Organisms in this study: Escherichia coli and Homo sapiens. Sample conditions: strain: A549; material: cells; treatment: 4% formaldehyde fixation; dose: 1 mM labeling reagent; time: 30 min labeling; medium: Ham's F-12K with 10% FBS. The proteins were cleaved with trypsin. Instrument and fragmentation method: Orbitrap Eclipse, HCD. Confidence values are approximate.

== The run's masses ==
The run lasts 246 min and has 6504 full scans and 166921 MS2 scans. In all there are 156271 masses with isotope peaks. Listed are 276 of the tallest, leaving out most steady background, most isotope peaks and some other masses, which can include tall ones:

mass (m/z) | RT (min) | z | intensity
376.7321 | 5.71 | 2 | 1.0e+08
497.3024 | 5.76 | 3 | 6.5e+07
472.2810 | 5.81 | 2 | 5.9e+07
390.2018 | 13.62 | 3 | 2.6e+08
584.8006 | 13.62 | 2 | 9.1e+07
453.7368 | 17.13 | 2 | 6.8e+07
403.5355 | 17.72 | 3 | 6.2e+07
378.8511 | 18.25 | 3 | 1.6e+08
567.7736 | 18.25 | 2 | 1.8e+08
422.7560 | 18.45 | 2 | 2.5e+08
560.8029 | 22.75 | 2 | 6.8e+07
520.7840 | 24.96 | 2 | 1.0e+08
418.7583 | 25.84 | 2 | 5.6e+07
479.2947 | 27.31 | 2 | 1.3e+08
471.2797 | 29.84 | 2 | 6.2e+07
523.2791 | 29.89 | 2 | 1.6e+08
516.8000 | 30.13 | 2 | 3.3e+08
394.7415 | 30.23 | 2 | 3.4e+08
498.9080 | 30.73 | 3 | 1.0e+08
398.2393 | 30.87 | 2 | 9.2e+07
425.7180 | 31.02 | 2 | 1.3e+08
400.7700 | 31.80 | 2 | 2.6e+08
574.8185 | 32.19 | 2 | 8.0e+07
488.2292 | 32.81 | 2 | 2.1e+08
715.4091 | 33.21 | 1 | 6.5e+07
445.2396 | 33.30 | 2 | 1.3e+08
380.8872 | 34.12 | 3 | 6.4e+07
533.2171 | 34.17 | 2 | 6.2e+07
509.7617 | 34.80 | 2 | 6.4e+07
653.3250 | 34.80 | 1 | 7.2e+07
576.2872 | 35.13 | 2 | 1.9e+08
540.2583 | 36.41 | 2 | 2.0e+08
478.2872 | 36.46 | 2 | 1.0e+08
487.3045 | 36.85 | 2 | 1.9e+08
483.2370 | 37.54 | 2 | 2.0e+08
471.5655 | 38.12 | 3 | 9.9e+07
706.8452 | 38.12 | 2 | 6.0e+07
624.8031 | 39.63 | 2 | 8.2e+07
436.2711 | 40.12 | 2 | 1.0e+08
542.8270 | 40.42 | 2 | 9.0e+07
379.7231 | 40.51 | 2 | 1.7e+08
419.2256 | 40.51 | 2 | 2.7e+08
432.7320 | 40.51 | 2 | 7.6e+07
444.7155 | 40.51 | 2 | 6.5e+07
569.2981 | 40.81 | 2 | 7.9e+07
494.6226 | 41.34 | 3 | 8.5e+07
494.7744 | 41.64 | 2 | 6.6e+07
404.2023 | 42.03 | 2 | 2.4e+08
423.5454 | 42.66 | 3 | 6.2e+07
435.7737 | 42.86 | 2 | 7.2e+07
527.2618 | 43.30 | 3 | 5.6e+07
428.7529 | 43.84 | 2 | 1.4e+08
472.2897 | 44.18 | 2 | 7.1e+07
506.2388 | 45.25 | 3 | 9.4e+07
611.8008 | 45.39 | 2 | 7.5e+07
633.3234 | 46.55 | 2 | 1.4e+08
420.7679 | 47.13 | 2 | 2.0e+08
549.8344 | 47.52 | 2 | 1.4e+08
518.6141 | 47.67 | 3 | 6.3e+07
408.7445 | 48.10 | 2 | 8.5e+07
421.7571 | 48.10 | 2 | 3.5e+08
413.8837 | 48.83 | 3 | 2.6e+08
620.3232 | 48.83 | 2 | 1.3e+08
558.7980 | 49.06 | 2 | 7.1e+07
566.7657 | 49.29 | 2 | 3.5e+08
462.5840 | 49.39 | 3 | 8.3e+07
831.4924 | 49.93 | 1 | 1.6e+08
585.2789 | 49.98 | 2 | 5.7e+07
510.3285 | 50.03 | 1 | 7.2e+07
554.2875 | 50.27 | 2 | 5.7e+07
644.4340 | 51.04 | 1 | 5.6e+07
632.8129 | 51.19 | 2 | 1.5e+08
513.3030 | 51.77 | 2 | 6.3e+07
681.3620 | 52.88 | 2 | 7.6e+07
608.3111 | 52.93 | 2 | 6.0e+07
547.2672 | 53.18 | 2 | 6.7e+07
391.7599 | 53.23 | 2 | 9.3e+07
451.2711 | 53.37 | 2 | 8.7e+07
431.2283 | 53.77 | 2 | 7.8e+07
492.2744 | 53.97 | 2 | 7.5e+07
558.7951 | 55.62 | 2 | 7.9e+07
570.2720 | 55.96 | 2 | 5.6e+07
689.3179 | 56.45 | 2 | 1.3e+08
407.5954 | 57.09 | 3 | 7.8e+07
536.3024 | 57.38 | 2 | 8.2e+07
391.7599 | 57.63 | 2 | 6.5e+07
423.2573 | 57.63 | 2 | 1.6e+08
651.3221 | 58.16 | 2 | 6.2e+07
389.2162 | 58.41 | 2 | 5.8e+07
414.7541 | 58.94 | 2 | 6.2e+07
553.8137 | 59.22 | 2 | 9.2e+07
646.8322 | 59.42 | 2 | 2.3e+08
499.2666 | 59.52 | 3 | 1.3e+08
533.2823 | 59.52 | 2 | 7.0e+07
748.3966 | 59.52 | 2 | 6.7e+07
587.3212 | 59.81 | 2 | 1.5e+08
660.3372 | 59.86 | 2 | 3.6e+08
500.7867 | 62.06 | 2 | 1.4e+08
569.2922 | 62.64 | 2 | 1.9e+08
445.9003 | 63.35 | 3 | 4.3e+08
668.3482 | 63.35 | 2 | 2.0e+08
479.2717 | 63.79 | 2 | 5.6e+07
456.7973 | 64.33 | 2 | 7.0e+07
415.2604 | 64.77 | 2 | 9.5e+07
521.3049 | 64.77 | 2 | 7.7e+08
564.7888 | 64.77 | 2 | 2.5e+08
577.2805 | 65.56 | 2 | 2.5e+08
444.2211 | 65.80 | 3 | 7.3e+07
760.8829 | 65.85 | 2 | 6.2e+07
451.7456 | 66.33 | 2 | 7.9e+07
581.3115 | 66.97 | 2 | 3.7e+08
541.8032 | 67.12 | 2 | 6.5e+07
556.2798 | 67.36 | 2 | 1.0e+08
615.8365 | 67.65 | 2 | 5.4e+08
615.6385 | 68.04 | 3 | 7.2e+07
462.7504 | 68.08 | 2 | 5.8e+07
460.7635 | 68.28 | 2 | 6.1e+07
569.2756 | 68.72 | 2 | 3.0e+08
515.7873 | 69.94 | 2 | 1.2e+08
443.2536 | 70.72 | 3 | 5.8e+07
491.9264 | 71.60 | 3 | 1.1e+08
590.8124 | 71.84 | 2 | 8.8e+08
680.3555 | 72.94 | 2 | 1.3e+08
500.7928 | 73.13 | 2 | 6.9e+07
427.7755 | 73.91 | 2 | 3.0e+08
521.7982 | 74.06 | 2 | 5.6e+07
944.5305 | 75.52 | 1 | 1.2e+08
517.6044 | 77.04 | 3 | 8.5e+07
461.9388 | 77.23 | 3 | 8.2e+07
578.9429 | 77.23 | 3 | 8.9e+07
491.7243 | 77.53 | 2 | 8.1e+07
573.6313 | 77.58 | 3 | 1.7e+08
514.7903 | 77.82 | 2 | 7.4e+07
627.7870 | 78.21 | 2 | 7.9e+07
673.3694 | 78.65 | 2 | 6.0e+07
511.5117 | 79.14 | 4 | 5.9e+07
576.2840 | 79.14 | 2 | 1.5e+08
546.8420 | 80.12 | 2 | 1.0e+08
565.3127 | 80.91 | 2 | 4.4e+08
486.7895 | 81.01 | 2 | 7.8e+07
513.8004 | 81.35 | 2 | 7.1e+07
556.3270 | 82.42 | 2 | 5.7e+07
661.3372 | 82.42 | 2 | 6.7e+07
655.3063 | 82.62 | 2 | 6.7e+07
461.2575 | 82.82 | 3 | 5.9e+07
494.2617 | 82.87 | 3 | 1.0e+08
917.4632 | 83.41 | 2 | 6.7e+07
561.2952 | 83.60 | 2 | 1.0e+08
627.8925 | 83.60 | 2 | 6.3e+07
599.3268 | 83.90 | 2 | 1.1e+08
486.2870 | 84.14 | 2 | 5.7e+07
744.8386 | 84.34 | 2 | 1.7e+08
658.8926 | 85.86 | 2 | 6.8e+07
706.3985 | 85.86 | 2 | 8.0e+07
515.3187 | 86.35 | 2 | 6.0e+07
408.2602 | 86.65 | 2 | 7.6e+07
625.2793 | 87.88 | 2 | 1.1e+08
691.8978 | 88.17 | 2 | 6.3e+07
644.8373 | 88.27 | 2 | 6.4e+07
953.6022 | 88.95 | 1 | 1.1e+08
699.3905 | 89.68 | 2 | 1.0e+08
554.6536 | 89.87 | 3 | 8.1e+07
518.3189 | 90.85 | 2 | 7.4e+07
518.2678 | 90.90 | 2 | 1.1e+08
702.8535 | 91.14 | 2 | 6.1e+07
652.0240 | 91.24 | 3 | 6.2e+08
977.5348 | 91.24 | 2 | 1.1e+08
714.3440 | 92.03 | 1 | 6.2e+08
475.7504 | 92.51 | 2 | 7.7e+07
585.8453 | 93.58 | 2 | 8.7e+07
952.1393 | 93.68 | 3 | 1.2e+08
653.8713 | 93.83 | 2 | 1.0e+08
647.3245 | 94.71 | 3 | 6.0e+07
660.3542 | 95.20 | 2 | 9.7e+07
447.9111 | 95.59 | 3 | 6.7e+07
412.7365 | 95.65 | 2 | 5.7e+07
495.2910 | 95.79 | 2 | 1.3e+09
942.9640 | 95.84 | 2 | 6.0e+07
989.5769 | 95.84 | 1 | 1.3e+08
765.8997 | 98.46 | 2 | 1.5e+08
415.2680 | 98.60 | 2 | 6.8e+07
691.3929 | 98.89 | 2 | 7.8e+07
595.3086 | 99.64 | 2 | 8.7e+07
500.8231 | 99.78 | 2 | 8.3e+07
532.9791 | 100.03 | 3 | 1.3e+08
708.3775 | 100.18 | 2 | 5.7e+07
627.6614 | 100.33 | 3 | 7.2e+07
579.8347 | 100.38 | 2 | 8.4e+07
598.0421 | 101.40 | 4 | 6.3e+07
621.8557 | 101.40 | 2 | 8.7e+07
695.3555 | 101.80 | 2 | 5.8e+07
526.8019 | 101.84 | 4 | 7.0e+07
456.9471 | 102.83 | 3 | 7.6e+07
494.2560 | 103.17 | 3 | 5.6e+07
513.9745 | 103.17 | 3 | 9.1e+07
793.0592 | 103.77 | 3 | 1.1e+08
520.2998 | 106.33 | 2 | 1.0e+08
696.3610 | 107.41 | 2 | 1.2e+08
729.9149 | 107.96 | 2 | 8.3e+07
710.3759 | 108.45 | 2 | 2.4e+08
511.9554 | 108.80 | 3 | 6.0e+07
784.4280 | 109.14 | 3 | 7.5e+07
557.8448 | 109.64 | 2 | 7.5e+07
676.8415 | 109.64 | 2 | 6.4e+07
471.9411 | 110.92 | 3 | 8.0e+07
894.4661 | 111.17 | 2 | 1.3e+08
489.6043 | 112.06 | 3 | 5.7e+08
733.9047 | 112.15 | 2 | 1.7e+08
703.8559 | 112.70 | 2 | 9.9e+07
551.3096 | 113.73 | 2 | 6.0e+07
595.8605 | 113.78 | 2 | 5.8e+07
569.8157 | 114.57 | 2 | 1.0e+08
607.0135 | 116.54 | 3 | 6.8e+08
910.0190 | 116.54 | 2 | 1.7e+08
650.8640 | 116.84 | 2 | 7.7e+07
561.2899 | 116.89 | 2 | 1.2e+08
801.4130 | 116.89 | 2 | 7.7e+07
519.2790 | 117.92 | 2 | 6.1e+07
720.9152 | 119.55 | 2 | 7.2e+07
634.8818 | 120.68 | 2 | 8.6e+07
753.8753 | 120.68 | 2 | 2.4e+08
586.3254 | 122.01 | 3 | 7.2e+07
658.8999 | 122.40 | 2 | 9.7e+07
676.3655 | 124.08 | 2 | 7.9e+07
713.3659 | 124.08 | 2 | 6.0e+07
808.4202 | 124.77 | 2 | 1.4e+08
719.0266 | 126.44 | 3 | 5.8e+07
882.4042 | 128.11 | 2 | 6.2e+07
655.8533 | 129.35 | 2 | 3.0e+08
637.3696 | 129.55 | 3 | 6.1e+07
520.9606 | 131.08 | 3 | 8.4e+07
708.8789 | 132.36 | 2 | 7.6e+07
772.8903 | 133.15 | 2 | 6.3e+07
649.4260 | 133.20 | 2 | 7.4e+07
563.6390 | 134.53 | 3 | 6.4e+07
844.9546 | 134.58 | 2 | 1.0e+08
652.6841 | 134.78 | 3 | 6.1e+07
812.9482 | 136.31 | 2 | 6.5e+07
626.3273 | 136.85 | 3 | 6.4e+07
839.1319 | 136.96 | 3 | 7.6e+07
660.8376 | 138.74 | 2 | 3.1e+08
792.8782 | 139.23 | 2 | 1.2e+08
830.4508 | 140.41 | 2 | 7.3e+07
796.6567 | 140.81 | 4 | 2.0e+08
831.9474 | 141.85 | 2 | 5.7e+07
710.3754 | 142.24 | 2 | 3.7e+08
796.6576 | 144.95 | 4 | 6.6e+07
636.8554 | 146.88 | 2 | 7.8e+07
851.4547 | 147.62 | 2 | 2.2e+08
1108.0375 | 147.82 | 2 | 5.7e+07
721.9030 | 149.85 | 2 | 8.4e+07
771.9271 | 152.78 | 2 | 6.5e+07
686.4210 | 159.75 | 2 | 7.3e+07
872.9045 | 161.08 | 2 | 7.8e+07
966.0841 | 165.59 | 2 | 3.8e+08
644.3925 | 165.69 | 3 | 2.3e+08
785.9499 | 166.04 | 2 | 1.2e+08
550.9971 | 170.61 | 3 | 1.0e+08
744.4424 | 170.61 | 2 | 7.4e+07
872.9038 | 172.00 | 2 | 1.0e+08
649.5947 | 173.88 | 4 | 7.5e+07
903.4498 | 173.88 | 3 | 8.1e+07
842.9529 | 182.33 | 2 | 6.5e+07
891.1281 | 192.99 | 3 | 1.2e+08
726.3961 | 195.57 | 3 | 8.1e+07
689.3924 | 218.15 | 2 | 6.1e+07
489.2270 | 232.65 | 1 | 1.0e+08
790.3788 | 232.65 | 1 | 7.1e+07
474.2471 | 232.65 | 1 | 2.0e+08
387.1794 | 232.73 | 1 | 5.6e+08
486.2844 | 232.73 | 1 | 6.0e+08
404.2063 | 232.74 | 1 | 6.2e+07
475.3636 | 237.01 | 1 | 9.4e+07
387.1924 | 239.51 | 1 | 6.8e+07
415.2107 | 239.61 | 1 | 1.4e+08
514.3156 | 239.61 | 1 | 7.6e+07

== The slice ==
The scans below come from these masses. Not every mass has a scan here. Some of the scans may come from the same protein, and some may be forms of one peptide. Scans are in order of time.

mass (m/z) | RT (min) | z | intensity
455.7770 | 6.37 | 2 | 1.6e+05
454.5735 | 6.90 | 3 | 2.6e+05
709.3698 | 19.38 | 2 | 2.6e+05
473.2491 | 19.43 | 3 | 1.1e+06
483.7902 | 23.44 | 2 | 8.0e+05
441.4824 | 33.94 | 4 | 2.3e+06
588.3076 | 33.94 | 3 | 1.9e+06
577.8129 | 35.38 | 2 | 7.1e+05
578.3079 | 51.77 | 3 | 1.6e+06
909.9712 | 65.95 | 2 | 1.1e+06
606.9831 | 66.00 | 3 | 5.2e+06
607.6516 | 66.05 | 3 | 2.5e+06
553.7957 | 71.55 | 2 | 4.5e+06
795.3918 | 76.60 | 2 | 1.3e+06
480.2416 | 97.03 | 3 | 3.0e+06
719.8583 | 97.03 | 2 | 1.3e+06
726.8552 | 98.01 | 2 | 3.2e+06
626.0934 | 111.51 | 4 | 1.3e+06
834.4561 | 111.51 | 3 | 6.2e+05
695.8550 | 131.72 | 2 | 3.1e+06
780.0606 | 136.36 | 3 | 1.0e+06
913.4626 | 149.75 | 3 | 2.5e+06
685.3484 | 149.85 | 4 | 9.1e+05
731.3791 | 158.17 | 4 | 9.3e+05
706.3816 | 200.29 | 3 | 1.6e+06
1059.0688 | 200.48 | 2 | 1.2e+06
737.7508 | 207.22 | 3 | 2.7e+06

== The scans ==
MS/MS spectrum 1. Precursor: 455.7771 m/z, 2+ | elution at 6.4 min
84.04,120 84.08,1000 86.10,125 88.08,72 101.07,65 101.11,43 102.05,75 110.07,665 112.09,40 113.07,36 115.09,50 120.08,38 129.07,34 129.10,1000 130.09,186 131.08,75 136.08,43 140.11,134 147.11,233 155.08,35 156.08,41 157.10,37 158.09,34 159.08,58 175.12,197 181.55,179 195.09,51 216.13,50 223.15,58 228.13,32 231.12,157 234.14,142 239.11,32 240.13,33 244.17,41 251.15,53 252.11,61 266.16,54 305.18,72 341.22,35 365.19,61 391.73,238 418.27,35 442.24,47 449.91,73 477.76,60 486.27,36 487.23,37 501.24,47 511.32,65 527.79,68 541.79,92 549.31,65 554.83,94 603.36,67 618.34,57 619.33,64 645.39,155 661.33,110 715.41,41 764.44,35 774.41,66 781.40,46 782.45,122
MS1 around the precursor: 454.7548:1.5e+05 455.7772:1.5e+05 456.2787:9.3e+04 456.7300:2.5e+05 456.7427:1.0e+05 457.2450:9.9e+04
What each peak is: 84.08: imm(K-NH3) | 86.10: imm(L/I) | 101.11: a1 | 110.07: imm(H) | 129.10: y1-H2O | 130.09: y1-NH3 | 147.11: y1 | 216.13: y2-H2O | 234.14: y2 | 266.16: b2 | 305.18: y3 | 341.22: internal NLL | 365.19: internal HNL | 391.73: y7^2 | 418.27: y4 | 645.39: y6 | 764.44: b7 | 782.45: y7
Leading candidate: KHNLLASK [near certain]

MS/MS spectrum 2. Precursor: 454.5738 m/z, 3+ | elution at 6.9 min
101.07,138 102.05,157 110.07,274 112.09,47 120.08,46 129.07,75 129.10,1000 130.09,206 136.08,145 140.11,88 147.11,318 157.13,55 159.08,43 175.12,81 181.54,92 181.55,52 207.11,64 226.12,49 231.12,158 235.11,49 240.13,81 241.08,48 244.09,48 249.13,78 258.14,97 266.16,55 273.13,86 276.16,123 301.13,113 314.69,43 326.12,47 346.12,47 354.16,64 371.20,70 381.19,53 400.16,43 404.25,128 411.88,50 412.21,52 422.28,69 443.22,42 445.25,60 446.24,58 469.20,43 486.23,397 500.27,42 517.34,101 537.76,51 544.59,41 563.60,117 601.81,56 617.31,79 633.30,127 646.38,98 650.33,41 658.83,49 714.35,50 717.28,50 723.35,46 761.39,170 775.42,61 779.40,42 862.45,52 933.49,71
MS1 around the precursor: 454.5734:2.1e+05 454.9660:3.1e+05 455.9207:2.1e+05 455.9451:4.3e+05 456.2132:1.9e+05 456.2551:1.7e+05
What each peak is: 102.05: imm(E) | 110.07: imm(H) | 129.10: y1-H2O | 130.09: y1-NH3 | 136.08: imm(Y) | 147.11: y1 | 249.13: b2-NH3 | 258.14: y2-H2O | 266.16: b2 | 276.16: y2 | 314.69: y5-H2O^2 | 346.12: internal SEE | 404.25: y3 | 411.88: y10^3 | 412.21: y10^3 isotope | 500.27: b4 | 517.34: y4 | 617.31: y10^2 | 646.38: y5 | 775.42: y6 | 862.45: y7 | 933.49: y8
Leading candidate: KHYASEEIKEK [near certain]
Likely also present: RVDDFKK, 2+, precursor 454.25. Ions: 371.20: b3 | 422.28: y3 | 486.23: b4 | 633.30: b5 | 761.39: b6

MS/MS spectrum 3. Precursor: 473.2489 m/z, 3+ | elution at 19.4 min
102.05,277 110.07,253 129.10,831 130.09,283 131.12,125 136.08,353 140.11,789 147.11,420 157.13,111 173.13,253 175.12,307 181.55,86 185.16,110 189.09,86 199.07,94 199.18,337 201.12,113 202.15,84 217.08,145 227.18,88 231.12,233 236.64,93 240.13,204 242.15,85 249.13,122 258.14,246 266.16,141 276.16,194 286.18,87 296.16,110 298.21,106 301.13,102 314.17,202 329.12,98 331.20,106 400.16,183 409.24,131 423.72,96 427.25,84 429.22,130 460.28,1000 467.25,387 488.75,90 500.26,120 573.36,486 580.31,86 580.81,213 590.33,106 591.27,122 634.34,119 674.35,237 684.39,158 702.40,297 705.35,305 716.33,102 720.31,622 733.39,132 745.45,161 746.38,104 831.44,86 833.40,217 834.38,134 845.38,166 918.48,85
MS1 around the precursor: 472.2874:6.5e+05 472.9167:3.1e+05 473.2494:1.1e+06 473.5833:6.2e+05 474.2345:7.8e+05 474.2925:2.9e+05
Relative to scan 2, the neutral mass is about 56.03 Da heavier. The peaks in common include that scan's b2, b4, y1 and y2. Moved by the same mass: that scan's y3 to 460.28, y4 to 573.36, y5 to 702.40, y6 to 831.44, y7 to 918.48.
What each peak is: 102.05: imm(E) | 110.07: imm(H) | 129.10: y1-H2O | 130.09: y1-NH3 | 136.08: imm(Y) | 147.11: y1 | 249.13: b2-NH3 | 258.14: y2-H2O | 266.16: b2 | 276.16: y2 | 409.24: internal EIK[+56.0262]-H2O | 427.25: internal EIK[+56.0262] | 429.22: b3 | 460.28: y3 | 467.25: precursor-H2O^3 | 500.26: b4 | 573.36: y4 | 684.39: y5-H2O | 702.40: y5 | 716.33: b6 | 831.44: y6 | 845.38: b7 | 918.48: y7
Leading candidate: KHYASEEIK[+56.0262]EK [very likely]

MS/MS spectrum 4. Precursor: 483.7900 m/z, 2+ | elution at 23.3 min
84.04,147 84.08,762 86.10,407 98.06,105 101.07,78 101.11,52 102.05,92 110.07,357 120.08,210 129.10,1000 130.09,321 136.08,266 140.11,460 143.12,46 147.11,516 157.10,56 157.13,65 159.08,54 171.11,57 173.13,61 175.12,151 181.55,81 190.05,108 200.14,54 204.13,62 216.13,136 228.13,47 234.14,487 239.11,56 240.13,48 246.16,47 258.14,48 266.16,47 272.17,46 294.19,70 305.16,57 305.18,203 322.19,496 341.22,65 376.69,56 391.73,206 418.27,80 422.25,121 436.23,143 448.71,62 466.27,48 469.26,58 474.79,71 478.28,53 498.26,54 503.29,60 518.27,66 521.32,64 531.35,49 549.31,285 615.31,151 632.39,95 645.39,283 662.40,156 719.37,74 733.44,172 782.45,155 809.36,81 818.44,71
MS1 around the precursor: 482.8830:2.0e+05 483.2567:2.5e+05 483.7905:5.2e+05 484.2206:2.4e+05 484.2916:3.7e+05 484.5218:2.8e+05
Relative to scan 1, this peptide measures about 56.03 Da heavier. Shared peaks include that scan's y1, y2, y3, y4, y6, y7 and y7^2. Moved by the same mass: that scan's b2 to 322.19.
What each peak is: 84.08: imm(K-NH3) | 86.10: imm(L/I) | 101.11: imm(K) | 110.07: imm(H) | 129.10: y1-H2O | 130.09: y1-NH3 | 147.11: y1 | 157.13: a1 | 159.08: internal AS | 200.14: internal NL-CO | 216.13: y2-H2O | 228.13: internal NL | 234.14: y2 | 294.19: a2 | 305.16: b2-NH3 | 305.18: y3 | 322.19: b2 | 341.22: internal NLL | 391.73: y7^2 | 418.27: y4 | 436.23: b3 | 474.79: precursor-H2O^2 | 478.28: internal HNLL | 521.32: a4 | 531.35: y5 | 549.31: b4 | 645.39: y6 | 662.40: b5 | 733.44: b6 | 782.45: y7
Leading candidate: K[+56.0262]HNLLASK [likely] or [+56.0262]-KHNLLASK [long shot]
The fragments leave the site open.

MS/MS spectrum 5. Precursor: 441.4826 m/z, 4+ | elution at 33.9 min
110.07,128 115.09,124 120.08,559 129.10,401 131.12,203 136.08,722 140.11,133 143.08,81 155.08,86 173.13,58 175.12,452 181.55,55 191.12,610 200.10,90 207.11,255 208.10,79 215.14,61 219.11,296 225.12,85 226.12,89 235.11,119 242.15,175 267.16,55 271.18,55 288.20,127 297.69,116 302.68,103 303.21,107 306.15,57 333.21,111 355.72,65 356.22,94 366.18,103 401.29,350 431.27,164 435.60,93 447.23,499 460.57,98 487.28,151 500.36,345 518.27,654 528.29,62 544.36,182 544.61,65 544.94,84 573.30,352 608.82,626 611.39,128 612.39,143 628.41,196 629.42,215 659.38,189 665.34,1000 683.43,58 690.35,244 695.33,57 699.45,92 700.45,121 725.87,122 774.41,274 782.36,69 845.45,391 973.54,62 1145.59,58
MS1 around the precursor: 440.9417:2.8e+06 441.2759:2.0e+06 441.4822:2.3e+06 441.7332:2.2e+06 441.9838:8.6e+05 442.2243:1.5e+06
What each peak is: 136.08: imm(Y) | 175.12: y1 | 225.12: b2-NH3 | 242.15: b2 | 303.21: y2 | 306.15: internal AAY | 431.27: y3 | 460.57: y12^3 | 487.28: y8^2 | 544.36: y4 | 573.30: y10^2 | 608.82: y11^2 | 659.38: y5 | 690.35: y12^2 | 725.87: y13^2 | 774.41: y6 | 845.45: y7 | 973.54: y8 | 1145.59: y10
Leading candidate: LQAAYAGDKADDIQKR [near certain]
Likely also present: AFFAGSQR, 2+, precursor 442.22. Ions: 219.11: b2 | 366.18: b3 | 447.23: y4 | 518.27: y5 | 665.34: y6

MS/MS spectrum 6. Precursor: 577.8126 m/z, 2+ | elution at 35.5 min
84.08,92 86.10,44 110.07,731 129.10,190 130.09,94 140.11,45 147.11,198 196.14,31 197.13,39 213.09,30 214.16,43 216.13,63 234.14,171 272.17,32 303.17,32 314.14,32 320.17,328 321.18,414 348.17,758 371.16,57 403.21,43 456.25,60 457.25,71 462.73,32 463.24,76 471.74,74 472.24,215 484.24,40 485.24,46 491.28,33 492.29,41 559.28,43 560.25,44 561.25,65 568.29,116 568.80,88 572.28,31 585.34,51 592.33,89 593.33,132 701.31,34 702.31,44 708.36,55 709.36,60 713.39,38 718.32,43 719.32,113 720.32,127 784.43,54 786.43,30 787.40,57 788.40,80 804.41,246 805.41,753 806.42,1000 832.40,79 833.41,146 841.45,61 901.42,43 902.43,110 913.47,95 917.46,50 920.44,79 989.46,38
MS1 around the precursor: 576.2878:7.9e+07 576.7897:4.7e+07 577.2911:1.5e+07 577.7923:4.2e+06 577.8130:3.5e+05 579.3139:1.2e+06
What each peak is: 86.10: imm(L/I) | 214.16: a2 | 272.17: y2 | 568.80: precursor-H2O^2 | 585.34: y4 | 713.39: y5 | 784.43: y6 | 913.47: y7
Leading candidate: QIEAQEK[+56.0262]PR [long shot]

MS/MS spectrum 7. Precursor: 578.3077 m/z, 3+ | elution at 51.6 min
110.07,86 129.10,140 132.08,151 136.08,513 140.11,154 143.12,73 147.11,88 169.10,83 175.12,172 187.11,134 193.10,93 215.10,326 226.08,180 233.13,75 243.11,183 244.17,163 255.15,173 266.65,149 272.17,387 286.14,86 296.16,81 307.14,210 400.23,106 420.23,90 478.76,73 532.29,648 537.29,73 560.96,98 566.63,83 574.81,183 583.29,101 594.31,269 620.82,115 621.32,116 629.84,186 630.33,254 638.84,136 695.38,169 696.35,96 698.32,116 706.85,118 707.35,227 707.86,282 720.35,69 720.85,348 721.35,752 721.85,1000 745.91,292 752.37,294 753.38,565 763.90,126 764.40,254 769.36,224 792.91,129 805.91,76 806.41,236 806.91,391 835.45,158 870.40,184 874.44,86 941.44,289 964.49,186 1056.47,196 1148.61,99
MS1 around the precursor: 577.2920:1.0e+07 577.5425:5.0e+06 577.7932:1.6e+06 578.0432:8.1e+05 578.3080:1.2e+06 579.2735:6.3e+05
What each peak is: 110.07: imm(H) | 175.12: y1 | 226.08: b2-NH3 | 243.11: b2 | 255.15: y2-NH3 | 272.17: y2 | 400.23: y3 | 537.29: y4 | 574.81: y9^2 | 594.31: y5 | 629.84: y10-H2O^2 | 630.33: y10-NH3^2 | 638.84: y10^2 | 695.38: y11^2 | 745.91: y12^2 | 835.45: y7 | 964.49: y8 | 1148.61: y9
Leading candidate: NQTLQK[+56.0262]EIQGHQPR [very likely]

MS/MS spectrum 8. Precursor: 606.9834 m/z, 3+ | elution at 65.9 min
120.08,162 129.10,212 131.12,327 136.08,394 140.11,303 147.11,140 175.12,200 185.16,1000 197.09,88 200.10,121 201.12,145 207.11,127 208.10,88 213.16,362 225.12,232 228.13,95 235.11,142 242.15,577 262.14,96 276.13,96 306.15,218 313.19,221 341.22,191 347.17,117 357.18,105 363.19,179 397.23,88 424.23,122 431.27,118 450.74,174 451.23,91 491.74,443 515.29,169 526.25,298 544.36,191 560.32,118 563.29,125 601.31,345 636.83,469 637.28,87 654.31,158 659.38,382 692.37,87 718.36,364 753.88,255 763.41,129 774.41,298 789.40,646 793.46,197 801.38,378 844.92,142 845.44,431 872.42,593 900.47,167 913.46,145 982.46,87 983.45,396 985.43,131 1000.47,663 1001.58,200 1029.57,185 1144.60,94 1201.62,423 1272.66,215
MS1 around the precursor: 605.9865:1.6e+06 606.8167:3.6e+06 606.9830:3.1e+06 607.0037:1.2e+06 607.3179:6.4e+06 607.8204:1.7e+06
Against scan 5, this peptide measures about 56.03 Da heavier. The peaks in common include that scan's b2, y1, y3, y4, y5, y6 and y7. Shifted by that mass, divided by the ion's charge: scan 5's y8 to 1029.57, y8^2 to 515.29, y10 to 1201.62, y10^2 to 601.31, y11^2 to 636.83.
What each peak is: 136.08: imm(Y) | 175.12: y1 | 200.10: internal QA | 207.11: internal AY-CO | 225.12: b2-NH3 | 235.11: internal AY | 242.15: b2 | 306.15: internal AAY | 313.19: b3 | 357.18: internal GDK[+56.0262] | 431.27: y3 | 515.29: y8^2 | 544.36: y4 | 601.31: y10^2 | 636.83: y11^2 | 659.38: y5 | 718.36: y12^2 | 753.88: y13^2 | 774.41: y6 | 789.40: y14^2 | 844.92: y15-NH3^2 | 845.44: y7 | 1029.57: y8 | 1144.60: y9 | 1201.62: y10 | 1272.66: y11
Leading candidate: LQAAYAGDK[+56.0262]ADDIQKR [very likely]

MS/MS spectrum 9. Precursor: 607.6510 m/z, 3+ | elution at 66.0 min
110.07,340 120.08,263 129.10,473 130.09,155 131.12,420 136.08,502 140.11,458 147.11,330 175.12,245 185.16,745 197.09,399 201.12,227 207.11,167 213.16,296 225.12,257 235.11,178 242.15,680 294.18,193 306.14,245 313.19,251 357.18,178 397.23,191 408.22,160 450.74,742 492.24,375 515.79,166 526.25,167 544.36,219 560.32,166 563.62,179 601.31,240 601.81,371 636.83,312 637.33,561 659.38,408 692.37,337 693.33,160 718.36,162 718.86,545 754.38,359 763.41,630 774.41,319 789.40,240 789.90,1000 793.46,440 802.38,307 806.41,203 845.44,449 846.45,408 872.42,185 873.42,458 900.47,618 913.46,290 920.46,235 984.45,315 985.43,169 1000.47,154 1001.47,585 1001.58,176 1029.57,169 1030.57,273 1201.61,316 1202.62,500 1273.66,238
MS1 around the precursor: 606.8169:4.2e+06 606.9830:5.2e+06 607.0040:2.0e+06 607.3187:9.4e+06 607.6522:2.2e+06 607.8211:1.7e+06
What each peak is: 136.08: imm(Y) | 175.12: y1 | 225.12: b2-NH3 | 242.15: b2 | 306.14: internal AAY | 313.19: b3 | 357.18: internal GDK[+56.0262] | 544.36: y4 | 601.31: y10^2 | 601.81: y10^2 isotope | 636.83: y11^2 | 637.33: y11^2 isotope | 659.38: y5 | 718.36: y12^2 | 718.86: y12^2 isotope | 774.41: y6 | 789.40: y14^2 | 789.90: y14^2 isotope | 1029.57: y8 | 1030.57: y8 isotope | 1201.61: y10 | 1202.62: y10 isotope
Leading candidate: LQAAYAGDK[+56.0262]ADDIQKR via the M+2 peak [very likely]

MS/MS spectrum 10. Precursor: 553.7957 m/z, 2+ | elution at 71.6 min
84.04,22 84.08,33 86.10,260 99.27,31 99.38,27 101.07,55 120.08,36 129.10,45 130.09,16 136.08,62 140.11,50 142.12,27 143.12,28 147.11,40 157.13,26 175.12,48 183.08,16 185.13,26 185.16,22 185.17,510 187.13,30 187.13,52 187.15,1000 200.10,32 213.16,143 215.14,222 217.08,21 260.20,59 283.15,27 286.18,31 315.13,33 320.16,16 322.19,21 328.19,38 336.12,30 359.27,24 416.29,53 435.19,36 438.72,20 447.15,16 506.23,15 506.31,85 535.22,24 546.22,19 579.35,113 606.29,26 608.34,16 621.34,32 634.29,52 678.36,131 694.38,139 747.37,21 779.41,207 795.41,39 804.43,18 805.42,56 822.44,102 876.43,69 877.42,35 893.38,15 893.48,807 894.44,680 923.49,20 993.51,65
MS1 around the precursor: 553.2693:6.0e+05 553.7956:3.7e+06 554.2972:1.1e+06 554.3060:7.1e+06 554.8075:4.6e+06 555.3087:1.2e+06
What each peak is: 86.10: imm(L/I) | 120.08: imm(F) | 175.12: y1 | 185.17: a2 | 213.16: b2 | 322.19: y2 | 328.19: b3 | 438.72: y7-H2O^2 | 506.31: y3 | 621.34: y4 | 678.36: y5 | 779.41: y6 | 876.43: y7-H2O | 894.44: y7 | 993.51: y8
Leading candidate: LVDTGDK[+56.0262]FR [very likely]

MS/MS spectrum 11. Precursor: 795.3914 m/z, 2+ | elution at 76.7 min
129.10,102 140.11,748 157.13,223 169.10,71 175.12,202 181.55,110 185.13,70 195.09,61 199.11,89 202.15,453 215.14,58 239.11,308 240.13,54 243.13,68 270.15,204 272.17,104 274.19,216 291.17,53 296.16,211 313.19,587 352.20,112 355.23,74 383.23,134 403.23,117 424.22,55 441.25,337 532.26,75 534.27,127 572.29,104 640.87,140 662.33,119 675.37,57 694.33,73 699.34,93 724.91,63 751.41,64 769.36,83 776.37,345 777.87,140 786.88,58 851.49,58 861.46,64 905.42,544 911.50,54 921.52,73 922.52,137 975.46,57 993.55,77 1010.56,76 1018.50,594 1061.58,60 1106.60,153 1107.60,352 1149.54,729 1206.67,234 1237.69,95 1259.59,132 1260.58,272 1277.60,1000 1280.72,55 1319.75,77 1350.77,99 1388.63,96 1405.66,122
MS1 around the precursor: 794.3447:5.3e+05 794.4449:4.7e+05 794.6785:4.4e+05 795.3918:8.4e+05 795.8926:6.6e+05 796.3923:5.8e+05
What each peak is: 157.13: a1 | 175.12: y1 | 215.14: internal LE-CO | 243.13: internal LE | 274.19: y2 | 296.16: b2-NH3 | 313.19: b2 | 403.23: y3 | 424.22: b3-NH3 | 441.25: b3 | 534.27: y4 | 572.29: b4 | 662.33: y5 | 694.33: y11-H2O^2 | 776.37: y6 | 786.88: precursor-NH3^2 | 905.42: y7 | 1018.50: y8 | 1149.54: y9 | 1259.59: y10-H2O | 1260.58: y10-NH3 | 1277.60: y10 | 1388.63: y11-NH3 | 1405.66: y11
Leading candidate: K[+56.0262]QQMLENQMEVR [very likely]

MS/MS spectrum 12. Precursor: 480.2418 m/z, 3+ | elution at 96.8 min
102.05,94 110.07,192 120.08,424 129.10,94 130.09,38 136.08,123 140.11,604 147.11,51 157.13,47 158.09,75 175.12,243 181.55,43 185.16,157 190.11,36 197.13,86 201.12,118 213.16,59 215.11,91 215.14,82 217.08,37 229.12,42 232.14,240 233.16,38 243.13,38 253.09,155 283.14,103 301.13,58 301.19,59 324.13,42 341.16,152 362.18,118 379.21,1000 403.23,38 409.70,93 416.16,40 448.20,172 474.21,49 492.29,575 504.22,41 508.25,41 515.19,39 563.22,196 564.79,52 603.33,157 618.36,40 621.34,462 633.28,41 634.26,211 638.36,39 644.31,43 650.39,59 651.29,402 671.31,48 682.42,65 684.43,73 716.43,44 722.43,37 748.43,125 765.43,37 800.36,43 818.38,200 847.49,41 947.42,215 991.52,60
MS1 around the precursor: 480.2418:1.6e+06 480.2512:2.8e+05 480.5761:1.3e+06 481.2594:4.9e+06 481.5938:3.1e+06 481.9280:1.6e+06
What each peak is: 102.05: imm(E) | 110.07: imm(H) | 120.08: imm(F) | 136.08: imm(Y) | 158.09: y1-NH3 | 175.12: y1 | 190.11: y3^2 | 215.11: y2-NH3 | 215.14: internal EI-CO | 232.14: y2 | 243.13: internal EI | 253.09: internal HD | 283.14: a2 | 301.13: internal YH | 324.13: internal HDA | 362.18: y3-NH3 | 379.21: y3 | 403.23: y6^2 | 409.70: b6^2 | 416.16: internal YHD | 448.20: b3 | 474.21: b7^2 | 492.29: y4 | 508.25: internal HDAK[+56.0262] | 563.22: b4 | 564.79: y9^2 | 603.33: y5-H2O | 621.34: y5 | 634.26: b5 | 818.38: b6 | 947.42: b7 | 991.52: y8
Leading candidate: FYHDAK[+56.0262]EIFGR [very likely]

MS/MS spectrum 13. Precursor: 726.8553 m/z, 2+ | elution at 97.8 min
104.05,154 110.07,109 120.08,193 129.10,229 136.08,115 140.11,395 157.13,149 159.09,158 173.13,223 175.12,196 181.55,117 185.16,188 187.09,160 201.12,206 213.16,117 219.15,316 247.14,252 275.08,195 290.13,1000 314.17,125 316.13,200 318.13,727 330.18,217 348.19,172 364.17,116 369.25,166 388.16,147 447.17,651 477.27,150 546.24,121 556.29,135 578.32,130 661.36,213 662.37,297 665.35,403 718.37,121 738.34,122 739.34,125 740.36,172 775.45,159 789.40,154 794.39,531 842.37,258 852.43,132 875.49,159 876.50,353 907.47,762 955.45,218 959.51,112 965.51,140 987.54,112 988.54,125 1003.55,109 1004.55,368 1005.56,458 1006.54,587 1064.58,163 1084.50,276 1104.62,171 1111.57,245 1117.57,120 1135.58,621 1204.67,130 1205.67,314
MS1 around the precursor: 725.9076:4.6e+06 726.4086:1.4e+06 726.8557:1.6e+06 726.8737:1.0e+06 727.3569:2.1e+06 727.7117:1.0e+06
What each peak is: 104.05: imm(M) | 129.10: y1-H2O | 159.09: imm(W) | 290.13: a2 | 318.13: b2 | 447.17: b3 | 477.27: y4 | 546.24: b4 | 578.32: y5 | 665.35: y6 | 794.39: y7 | 907.47: y8 | 988.54: y9-H2O | 1006.54: y9 | 1117.57: y10-H2O | 1135.58: y10
Leading candidate: MWEVLESTTQTK [near certain]
Likely also present: FVTVQTISGTGALR, 2+, precursor 725.41. Ions: 175.12: y1 | 247.14: b2 | 348.19: b3 | 661.36: y7 | 875.49: y9 | 1003.55: y10

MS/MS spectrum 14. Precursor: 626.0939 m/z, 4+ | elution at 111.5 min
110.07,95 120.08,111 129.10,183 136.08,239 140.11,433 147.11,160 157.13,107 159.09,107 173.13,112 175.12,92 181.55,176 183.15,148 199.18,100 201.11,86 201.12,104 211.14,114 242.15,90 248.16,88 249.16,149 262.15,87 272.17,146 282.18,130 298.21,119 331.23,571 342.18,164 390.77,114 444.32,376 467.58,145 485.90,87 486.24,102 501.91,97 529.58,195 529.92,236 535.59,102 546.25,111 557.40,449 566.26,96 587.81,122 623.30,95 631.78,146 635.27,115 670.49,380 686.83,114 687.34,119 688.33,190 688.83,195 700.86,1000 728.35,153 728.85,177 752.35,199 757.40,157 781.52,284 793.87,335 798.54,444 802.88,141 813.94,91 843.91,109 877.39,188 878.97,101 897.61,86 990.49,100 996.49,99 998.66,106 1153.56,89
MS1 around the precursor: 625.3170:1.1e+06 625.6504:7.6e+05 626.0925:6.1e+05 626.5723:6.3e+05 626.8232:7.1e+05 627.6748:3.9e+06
What each peak is: 110.07: imm(H) | 129.10: y1-H2O | 147.11: y1 | 201.11: a2 | 282.18: internal PLA | 331.23: y2 | 342.18: b3 | 444.32: y3 | 501.91: b14^3 | 535.59: b15^3 | 557.40: y4 | 631.78: b12^2 | 670.49: y5 | 688.33: b13^2 | 688.83: b13^2 isotope | 752.35: b14^2 | 781.52: y6-NH3 | 793.87: b15-H2O^2 | 798.54: y6 | 802.88: b15^2 | 843.91: b16-NH3^2 | 897.61: y7 | 998.66: y8
Leading candidate: MPLATSTDHGHNLQTVQLLIK[+56.0262]K [very likely]

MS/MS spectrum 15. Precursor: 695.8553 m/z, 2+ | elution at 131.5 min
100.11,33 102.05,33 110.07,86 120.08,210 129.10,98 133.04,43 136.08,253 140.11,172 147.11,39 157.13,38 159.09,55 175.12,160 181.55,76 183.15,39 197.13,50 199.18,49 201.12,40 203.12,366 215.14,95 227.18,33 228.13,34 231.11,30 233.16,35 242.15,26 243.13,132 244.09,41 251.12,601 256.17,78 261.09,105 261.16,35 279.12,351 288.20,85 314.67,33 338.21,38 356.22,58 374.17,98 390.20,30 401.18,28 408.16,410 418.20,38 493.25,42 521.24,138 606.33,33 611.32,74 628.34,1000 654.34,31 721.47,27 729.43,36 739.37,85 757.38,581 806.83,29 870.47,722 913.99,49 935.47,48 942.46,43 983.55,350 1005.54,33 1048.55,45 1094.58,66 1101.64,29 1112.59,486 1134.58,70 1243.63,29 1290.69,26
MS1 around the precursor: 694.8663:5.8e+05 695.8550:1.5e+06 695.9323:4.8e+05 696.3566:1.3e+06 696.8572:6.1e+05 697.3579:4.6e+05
What each peak is: 102.05: imm(E) | 120.08: imm(F) | 175.12: y1 | 199.18: internal LL-CO | 215.14: internal EL-CO | 227.18: internal LL | 228.13: internal LN | 243.13: internal EL | 244.09: internal NE | 251.12: a2 | 261.09: internal ME | 279.12: b2 | 314.67: y5^2 | 338.21: internal ELL-H2O | 356.22: internal ELL | 374.17: internal MEL | 401.18: y3-NH3 | 408.16: b3 | 418.20: y3 | 493.25: a4 | 521.24: b4 | 611.32: y5-NH3 | 628.34: y5 | 739.37: y6-H2O | 757.38: y6 | 870.47: y7 | 983.55: y8 | 1094.58: y9-H2O | 1112.59: y9 | 1243.63: y10
Leading candidate: FMELLEPLNER [near certain]

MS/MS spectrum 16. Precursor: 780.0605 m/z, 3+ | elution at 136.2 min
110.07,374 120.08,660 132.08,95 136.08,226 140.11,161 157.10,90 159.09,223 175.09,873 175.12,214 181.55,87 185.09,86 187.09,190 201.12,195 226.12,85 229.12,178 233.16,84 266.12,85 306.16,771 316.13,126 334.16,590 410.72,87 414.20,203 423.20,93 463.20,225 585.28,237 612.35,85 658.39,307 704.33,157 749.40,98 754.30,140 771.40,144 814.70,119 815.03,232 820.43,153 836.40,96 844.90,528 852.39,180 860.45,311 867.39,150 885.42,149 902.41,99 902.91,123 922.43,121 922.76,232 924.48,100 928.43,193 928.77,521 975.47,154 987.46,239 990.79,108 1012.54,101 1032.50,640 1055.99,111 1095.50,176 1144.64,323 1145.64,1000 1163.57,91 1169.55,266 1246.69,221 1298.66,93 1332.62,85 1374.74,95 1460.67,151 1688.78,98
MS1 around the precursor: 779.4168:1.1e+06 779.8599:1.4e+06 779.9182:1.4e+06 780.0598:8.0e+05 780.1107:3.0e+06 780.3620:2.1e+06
What each peak is: 110.07: imm(H) | 136.08: imm(Y) | 266.12: b2 | 410.72: b7^2 | 612.35: y5 | 749.40: b6 | 820.43: b7 | 924.48: y8-NH3 | 987.46: b17-H2O^2 | 1012.54: y9 | 1163.57: b10
Leading candidate: HQILEQAVEDYAETVHQLSK [very likely]
Likely also present: FWEVISDEHGIDPTGTYHGDSDLQLER, 4+, precursor 779.86. Ions: 175.12: y1 | 334.16: b2 | 463.20: b3 | 658.39: y5 | 860.45: y7 | 975.47: y8 | 1032.50: y9 | 1169.55: y10 | 1332.62: y11 | 1688.78: y15

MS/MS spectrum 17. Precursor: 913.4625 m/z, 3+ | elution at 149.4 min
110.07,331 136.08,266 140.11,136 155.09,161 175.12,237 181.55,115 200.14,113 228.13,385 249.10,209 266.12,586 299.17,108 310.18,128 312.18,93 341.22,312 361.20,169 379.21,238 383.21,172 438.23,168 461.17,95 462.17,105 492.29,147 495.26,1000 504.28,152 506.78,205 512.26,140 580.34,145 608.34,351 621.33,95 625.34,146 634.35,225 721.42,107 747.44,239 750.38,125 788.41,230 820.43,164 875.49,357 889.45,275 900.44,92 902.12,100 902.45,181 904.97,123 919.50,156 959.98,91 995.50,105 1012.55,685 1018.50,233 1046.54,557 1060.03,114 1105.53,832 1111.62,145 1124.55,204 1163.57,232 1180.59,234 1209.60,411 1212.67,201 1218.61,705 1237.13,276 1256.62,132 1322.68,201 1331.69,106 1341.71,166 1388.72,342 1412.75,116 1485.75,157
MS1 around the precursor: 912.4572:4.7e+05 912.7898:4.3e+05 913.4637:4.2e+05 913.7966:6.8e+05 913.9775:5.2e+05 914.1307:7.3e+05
Relative to scan 16, this peptide measures about 400.21 Da heavier. The peaks in common include scan 16's b2, b7 and b10. Moved by the same mass: that scan's y5 to 1012.55 (y8 here), y9 to 1412.75 (y12 here).
What each peak is: 110.07: imm(H) | 136.08: imm(Y) | 175.12: y1 | 249.10: b2-NH3 | 266.12: b2 | 299.17: internal QAV | 361.20: b3-H2O | 379.21: b3 | 492.29: b4 | 506.78: y8^2 | 621.33: b5 | 634.35: y5 | 747.44: y6 | 788.41: y13^2 | 820.43: b7 | 875.49: y7 | 919.50: b8 | 959.98: y16^2 | 995.50: y17^2 | 1012.55: y8 | 1111.62: y9 | 1163.57: b10 | 1180.59: y20^2 | 1212.67: y10 | 1237.13: y21^2 | 1341.71: y11 | 1412.75: y12
Leading candidate: HQILEQAVEDYAETVHQLSK[+56.0262]TSR [very likely]

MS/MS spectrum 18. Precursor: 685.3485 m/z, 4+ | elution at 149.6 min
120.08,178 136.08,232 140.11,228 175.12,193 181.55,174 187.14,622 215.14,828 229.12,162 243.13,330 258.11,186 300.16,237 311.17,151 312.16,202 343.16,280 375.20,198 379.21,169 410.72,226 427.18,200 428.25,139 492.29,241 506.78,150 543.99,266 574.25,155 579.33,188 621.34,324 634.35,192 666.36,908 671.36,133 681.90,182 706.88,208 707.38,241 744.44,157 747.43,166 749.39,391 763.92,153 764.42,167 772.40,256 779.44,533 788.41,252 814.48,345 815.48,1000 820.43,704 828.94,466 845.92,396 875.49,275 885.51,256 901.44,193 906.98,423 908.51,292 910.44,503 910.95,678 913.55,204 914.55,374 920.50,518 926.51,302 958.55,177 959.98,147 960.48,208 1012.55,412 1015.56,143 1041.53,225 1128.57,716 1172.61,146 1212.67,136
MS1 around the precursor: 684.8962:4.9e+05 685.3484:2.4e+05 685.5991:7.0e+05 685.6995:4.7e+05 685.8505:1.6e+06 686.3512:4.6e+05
Same neutral mass as scan 17, at another charge and at about the same time. The peaks in common include scan 17's y5, y6, y7, y8, y8^2, y10, y13^2 and y16^2.
What each peak is: 136.08: imm(Y) | 175.12: y1 | 300.16: internal AVE | 311.17: b5^2 | 375.20: b6^2 | 379.21: b3 | 410.72: b7^2 | 492.29: b4 | 506.78: y8^2 | 621.34: b5 | 634.35: y5 | 671.36: y11^2 | 706.88: y12^2 | 707.38: y12^2 isotope | 747.43: y6 | 749.39: b6 | 788.41: y13^2 | 820.43: b7 | 845.92: y14^2 | 875.49: y7 | 901.44: y15-H2O^2 | 910.44: y15^2 | 910.95: y15^2 isotope | 959.98: y16^2 | 960.48: y16^2 isotope | 1012.55: y8 | 1212.67: y10
Leading candidate: HQILEQAVEDYAETVHQLSK[+56.0262]TSR [likely]

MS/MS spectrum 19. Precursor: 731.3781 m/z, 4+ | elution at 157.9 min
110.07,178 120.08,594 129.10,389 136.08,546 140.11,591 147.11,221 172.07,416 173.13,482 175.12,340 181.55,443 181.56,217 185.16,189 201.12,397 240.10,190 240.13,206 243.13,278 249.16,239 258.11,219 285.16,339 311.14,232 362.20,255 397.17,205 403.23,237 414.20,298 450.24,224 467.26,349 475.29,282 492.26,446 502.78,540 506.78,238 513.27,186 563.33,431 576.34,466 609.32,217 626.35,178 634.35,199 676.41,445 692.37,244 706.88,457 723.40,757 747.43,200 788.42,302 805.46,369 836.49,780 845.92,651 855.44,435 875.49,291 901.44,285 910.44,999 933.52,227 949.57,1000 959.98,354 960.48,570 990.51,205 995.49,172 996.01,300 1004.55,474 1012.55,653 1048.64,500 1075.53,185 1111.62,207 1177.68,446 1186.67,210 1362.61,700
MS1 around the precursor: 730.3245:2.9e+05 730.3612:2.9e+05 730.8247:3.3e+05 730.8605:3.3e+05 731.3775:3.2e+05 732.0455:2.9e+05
Compared with scan 17, the neutral mass is about 184.12 Da heavier. Recurring here: scan 17's y5, y6, y7, y8, y8^2, y9, y16^2 and y17^2. Shifted by that mass: that scan's b2 to 450.24 (b3 here), b3 to 563.33 (b4 here), b4 to 676.41 (b5 here), b5 to 805.46 (b6 here), b7 to 1004.55 (b8 here).
What each peak is: 110.07: imm(H) | 136.08: imm(Y) | 175.12: y1 | 403.23: b6^2 | 450.24: b3 | 467.26: b7^2 | 502.78: b8^2 | 506.78: y8^2 | 563.33: b4 | 634.35: y5 | 676.41: b5 | 706.88: y12^2 | 747.43: y6 | 805.46: b6 | 845.92: y14^2 | 875.49: y7 | 901.44: y15-H2O^2 | 910.44: y15^2 | 933.52: b7 | 959.98: y16^2 | 960.48: y16^2 isotope | 995.49: y17^2 | 1004.55: b8 | 1012.55: y8 | 1111.62: y9
Leading candidate: K[+56.0262]HQILEQAVEDYAETVHQLSK[+56.0262]TSR [very likely]

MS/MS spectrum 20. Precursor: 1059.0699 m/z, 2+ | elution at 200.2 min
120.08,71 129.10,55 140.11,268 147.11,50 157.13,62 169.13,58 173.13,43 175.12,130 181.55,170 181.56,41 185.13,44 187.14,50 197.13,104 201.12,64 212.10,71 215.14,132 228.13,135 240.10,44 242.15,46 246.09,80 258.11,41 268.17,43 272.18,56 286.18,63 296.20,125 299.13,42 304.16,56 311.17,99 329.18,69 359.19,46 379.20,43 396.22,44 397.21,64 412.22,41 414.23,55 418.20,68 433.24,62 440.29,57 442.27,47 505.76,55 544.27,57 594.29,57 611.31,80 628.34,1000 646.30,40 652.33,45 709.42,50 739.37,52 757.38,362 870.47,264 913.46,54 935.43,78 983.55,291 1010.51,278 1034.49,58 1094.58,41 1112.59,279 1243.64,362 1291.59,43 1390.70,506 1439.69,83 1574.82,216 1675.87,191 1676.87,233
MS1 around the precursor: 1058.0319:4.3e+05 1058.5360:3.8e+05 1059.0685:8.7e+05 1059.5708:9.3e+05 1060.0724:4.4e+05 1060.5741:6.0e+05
Against scan 15, the neutral mass is about 726.43 Da heavier. Recurring here: scan 15's y1, y3, y5, y6, y7, y8, y9 and y10.
What each peak is: 120.08: imm(F) | 173.13: internal TV-CO | 175.12: y1 | 187.14: a2 | 197.13: b2-H2O | 201.12: internal TV | 215.14: b2 | 228.13: internal VQ | 268.17: internal TK[+56.0262]-H2O | 286.18: internal TK[+56.0262] | 296.20: b3-H2O | 304.16: y2 | 311.17: internal TVQ-H2O | 329.18: internal TVQ | 396.22: internal QTK[+56.0262]-H2O | 414.23: internal QTK[+56.0262] | 418.20: y3 | 433.24: internal TK[+56.0262]F | 442.27: b4 | 611.31: y5-NH3 | 628.34: y5 | 709.42: b6-H2O | 739.37: y6-H2O | 757.38: y6 | 870.47: y7 | 983.55: y8 | 1094.58: y9-H2O | 1112.59: y9 | 1243.64: y10 | 1390.70: y11 | 1574.82: y12 | 1675.87: y13 | 1676.87: y13 isotope
Leading candidate: LTVQTK[+56.0262]FMELLEPLNER [very likely]

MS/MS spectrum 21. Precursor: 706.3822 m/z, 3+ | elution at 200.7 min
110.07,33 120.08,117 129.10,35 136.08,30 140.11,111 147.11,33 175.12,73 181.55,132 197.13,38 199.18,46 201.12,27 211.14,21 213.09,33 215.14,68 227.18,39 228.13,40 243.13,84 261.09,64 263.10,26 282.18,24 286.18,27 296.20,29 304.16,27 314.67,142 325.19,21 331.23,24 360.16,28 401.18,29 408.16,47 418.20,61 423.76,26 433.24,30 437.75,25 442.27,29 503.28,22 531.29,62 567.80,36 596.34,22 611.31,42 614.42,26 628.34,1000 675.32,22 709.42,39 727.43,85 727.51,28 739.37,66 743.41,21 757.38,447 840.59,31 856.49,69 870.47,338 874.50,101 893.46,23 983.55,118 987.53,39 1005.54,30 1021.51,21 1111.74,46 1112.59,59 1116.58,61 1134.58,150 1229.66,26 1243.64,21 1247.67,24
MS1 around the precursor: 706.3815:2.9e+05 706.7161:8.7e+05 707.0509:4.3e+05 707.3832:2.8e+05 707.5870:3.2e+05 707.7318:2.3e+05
The same neutral mass as scan 20, at another charge. Shared peaks include scan 20's y2, y3, y5, y6, y7, y8, y9 and y10.
What each peak is: 120.08: imm(F) | 175.12: y1 | 197.13: b2-H2O | 199.18: internal LL-CO | 201.12: internal TV | 211.14: internal PL | 215.14: b2 | 227.18: internal LL | 228.13: internal VQ | 243.13: internal EL | 261.09: internal ME | 286.18: internal TK[+56.0262] | 296.20: b3-H2O | 304.16: y2 | 314.67: y5^2 | 325.19: internal PLN | 401.18: y3-NH3 | 408.16: internal FME | 418.20: y3 | 433.24: internal TK[+56.0262]F | 437.75: b7^2 | 442.27: b4 | 503.28: b8^2 | 531.29: y4 | 567.80: b9^2 | 611.31: y5-NH3 | 628.34: y5 | 709.42: b6-H2O | 727.43: b6 | 739.37: y6-H2O | 757.38: y6 | 856.49: b7-H2O | 870.47: y7 | 874.50: b7 | 893.46: y14-H2O^2 | 983.55: y8 | 987.53: b8-H2O | 1005.54: b8 | 1112.59: y9 | 1116.58: b9-H2O | 1134.58: b9 | 1229.66: b10-H2O | 1243.64: y10 | 1247.67: b10
Leading candidate: LTVQTK[+56.0262]FMELLEPLNER [very likely]

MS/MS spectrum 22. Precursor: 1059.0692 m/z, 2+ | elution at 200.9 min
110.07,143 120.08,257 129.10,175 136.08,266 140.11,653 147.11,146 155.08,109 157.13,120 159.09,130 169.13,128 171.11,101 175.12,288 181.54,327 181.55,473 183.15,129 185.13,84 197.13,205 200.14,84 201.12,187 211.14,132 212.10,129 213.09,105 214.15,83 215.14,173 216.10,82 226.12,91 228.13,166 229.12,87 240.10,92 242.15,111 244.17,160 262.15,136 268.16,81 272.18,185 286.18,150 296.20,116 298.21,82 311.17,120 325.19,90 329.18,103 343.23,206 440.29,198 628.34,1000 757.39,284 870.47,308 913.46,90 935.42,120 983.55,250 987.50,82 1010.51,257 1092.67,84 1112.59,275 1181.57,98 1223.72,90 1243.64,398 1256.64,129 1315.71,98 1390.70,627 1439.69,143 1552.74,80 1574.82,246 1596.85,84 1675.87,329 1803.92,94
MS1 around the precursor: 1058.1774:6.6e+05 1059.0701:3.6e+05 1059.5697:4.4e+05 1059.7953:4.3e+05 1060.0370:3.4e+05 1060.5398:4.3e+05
Same neutral mass as scan 21, at another charge and at about the same time. Shared peaks include that scan's b2, y1, y5, y6, y7, y8, y9 and y10.
What each peak is: 120.08: imm(F) | 175.12: y1 | 183.15: internal PL-CO | 197.13: b2-H2O | 200.14: internal VQ-CO | 201.12: internal TV | 211.14: internal PL | 215.14: b2 | 228.13: internal VQ | 268.16: internal TK[+56.0262]-H2O | 286.18: internal TK[+56.0262] | 296.20: b3-H2O | 311.17: internal TVQ-H2O | 325.19: internal PLN | 329.18: internal TVQ | 628.34: y5 | 757.39: y6 | 870.47: y7 | 983.55: y8 | 1112.59: y9 | 1243.64: y10 | 1390.70: y11 | 1574.82: y12 | 1675.87: y13 | 1803.92: y14
Leading candidate: LTVQTK[+56.0262]FMELLEPLNER [very likely]

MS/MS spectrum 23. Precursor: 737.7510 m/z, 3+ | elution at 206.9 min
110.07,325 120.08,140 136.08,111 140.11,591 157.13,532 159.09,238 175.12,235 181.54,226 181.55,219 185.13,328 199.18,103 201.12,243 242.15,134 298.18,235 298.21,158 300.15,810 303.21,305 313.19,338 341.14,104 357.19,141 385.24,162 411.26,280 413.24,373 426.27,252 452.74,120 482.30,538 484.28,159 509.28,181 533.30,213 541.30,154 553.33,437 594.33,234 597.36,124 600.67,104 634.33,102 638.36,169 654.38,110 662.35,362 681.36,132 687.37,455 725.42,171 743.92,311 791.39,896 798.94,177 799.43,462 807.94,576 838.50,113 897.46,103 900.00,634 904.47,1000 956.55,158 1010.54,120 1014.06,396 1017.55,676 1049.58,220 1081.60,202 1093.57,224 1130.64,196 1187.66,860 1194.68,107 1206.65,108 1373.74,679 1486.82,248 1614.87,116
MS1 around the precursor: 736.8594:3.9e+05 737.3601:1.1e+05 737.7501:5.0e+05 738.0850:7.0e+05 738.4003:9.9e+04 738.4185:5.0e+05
What each peak is: 157.13: a2 | 159.09: imm(W) | 175.12: y1 | 185.13: b2 | 242.15: internal QL | 298.21: internal LK[+56.0262] | 300.15: b3 | 303.21: y2 | 313.19: internal K[+56.0262]Q | 357.19: internal LWG | 385.24: a4 | 413.24: b4 | 426.27: internal LK[+56.0262]Q | 452.74: y7^2 | 484.28: internal ADLK[+56.0262] | 509.28: y8^2 | 533.30: y4 | 541.30: b9^2 | 594.33: y10^2 | 597.36: b5 | 662.35: y5 | 687.37: y11^2 | 725.42: b6 | 743.92: y12^2 | 791.39: y6 | 798.94: y13-H2O^2 | 799.43: y13-NH3^2 | 807.94: y13^2 | 838.50: b7 | 900.00: y14^2 | 904.47: y7 | 956.55: y15^2 | 1010.54: b17-NH3^2 | 1014.06: y16^2 | 1017.55: y8 | 1049.58: y17^2 | 1081.60: b9 | 1130.64: y9 | 1187.66: y10 | 1194.68: b10 | 1373.74: y11 | 1486.82: y12 | 1614.87: y13
Leading candidate: LADLK[+56.0262]QLWGLLIEETEKR [very likely]

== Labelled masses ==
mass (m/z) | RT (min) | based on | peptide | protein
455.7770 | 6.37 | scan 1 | KHNLLASK | SPTBN1
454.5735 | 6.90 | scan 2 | KHYASEEIKEK | SPTBN1
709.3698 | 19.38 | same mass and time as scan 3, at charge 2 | KHYASEEIK[+56.0262]EK | SPTBN1
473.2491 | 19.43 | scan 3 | KHYASEEIK[+56.0262]EK | SPTBN1
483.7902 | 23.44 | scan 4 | K[+56.0262]HNLLASK (site uncertain) | SPTBN1
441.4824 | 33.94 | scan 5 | LQAAYAGDKADDIQKR | SPTBN1
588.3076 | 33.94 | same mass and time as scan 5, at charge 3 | LQAAYAGDKADDIQKR | SPTBN1
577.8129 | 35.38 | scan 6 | QIEAQEK[+56.0262]PR (only a guess) | SPTBN1, if the peptide is right
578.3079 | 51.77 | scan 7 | NQTLQK[+56.0262]EIQGHQPR | SPTBN1
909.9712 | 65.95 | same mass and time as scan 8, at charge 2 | LQAAYAGDK[+56.0262]ADDIQKR | SPTBN1
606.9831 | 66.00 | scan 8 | LQAAYAGDK[+56.0262]ADDIQKR | SPTBN1
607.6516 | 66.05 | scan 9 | LQAAYAGDK[+56.0262]ADDIQKR via the M+2 peak | SPTBN1
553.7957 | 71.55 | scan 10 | LVDTGDK[+56.0262]FR | SPTBN1
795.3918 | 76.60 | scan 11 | K[+56.0262]QQMLENQMEVR | SPTBN1
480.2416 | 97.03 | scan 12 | FYHDAK[+56.0262]EIFGR | SPTBN1
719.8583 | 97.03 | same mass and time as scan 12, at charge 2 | FYHDAK[+56.0262]EIFGR | SPTBN1
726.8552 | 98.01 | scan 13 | MWEVLESTTQTK | SPTBN1
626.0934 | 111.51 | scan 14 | MPLATSTDHGHNLQTVQLLIK[+56.0262]K | SPTBN1
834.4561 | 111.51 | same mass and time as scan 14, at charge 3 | MPLATSTDHGHNLQTVQLLIK[+56.0262]K | SPTBN1
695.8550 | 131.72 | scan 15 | FMELLEPLNER | SPTBN1
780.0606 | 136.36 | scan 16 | HQILEQAVEDYAETVHQLSK | SPTBN1
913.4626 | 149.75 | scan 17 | HQILEQAVEDYAETVHQLSK[+56.0262]TSR | SPTBN1
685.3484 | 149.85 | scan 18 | HQILEQAVEDYAETVHQLSK[+56.0262]TSR (uncertain) | SPTBN1, if the peptide is right
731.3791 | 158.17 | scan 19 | K[+56.0262]HQILEQAVEDYAETVHQLSK[+56.0262]TSR | SPTBN1
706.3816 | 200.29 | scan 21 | LTVQTK[+56.0262]FMELLEPLNER | SPTBN1
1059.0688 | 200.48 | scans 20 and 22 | LTVQTK[+56.0262]FMELLEPLNER | SPTBN1
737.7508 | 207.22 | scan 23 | LADLK[+56.0262]QLWGLLIEETEKR | SPTBN1

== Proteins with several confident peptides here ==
- Scans 1, 2, 3, 4, 5, 7, 8, 9, 10, 11, 12, 13, 14, 15, 16, 17, 19, 20, 21, 22 and 23: 15 peptides of Spectrin beta chain, non-erythrocytic 1 (SPTBN1, Q01082). These scans cover residues 1361-1372, 1421-1432, 1461-1485, 1505-1540, 1567-1584, 1633-1656, 1810-1820, 1870-1885, 1907-1915 and 1981-1991 of its 2364 residues. Scans 6 and 18 may belong here too.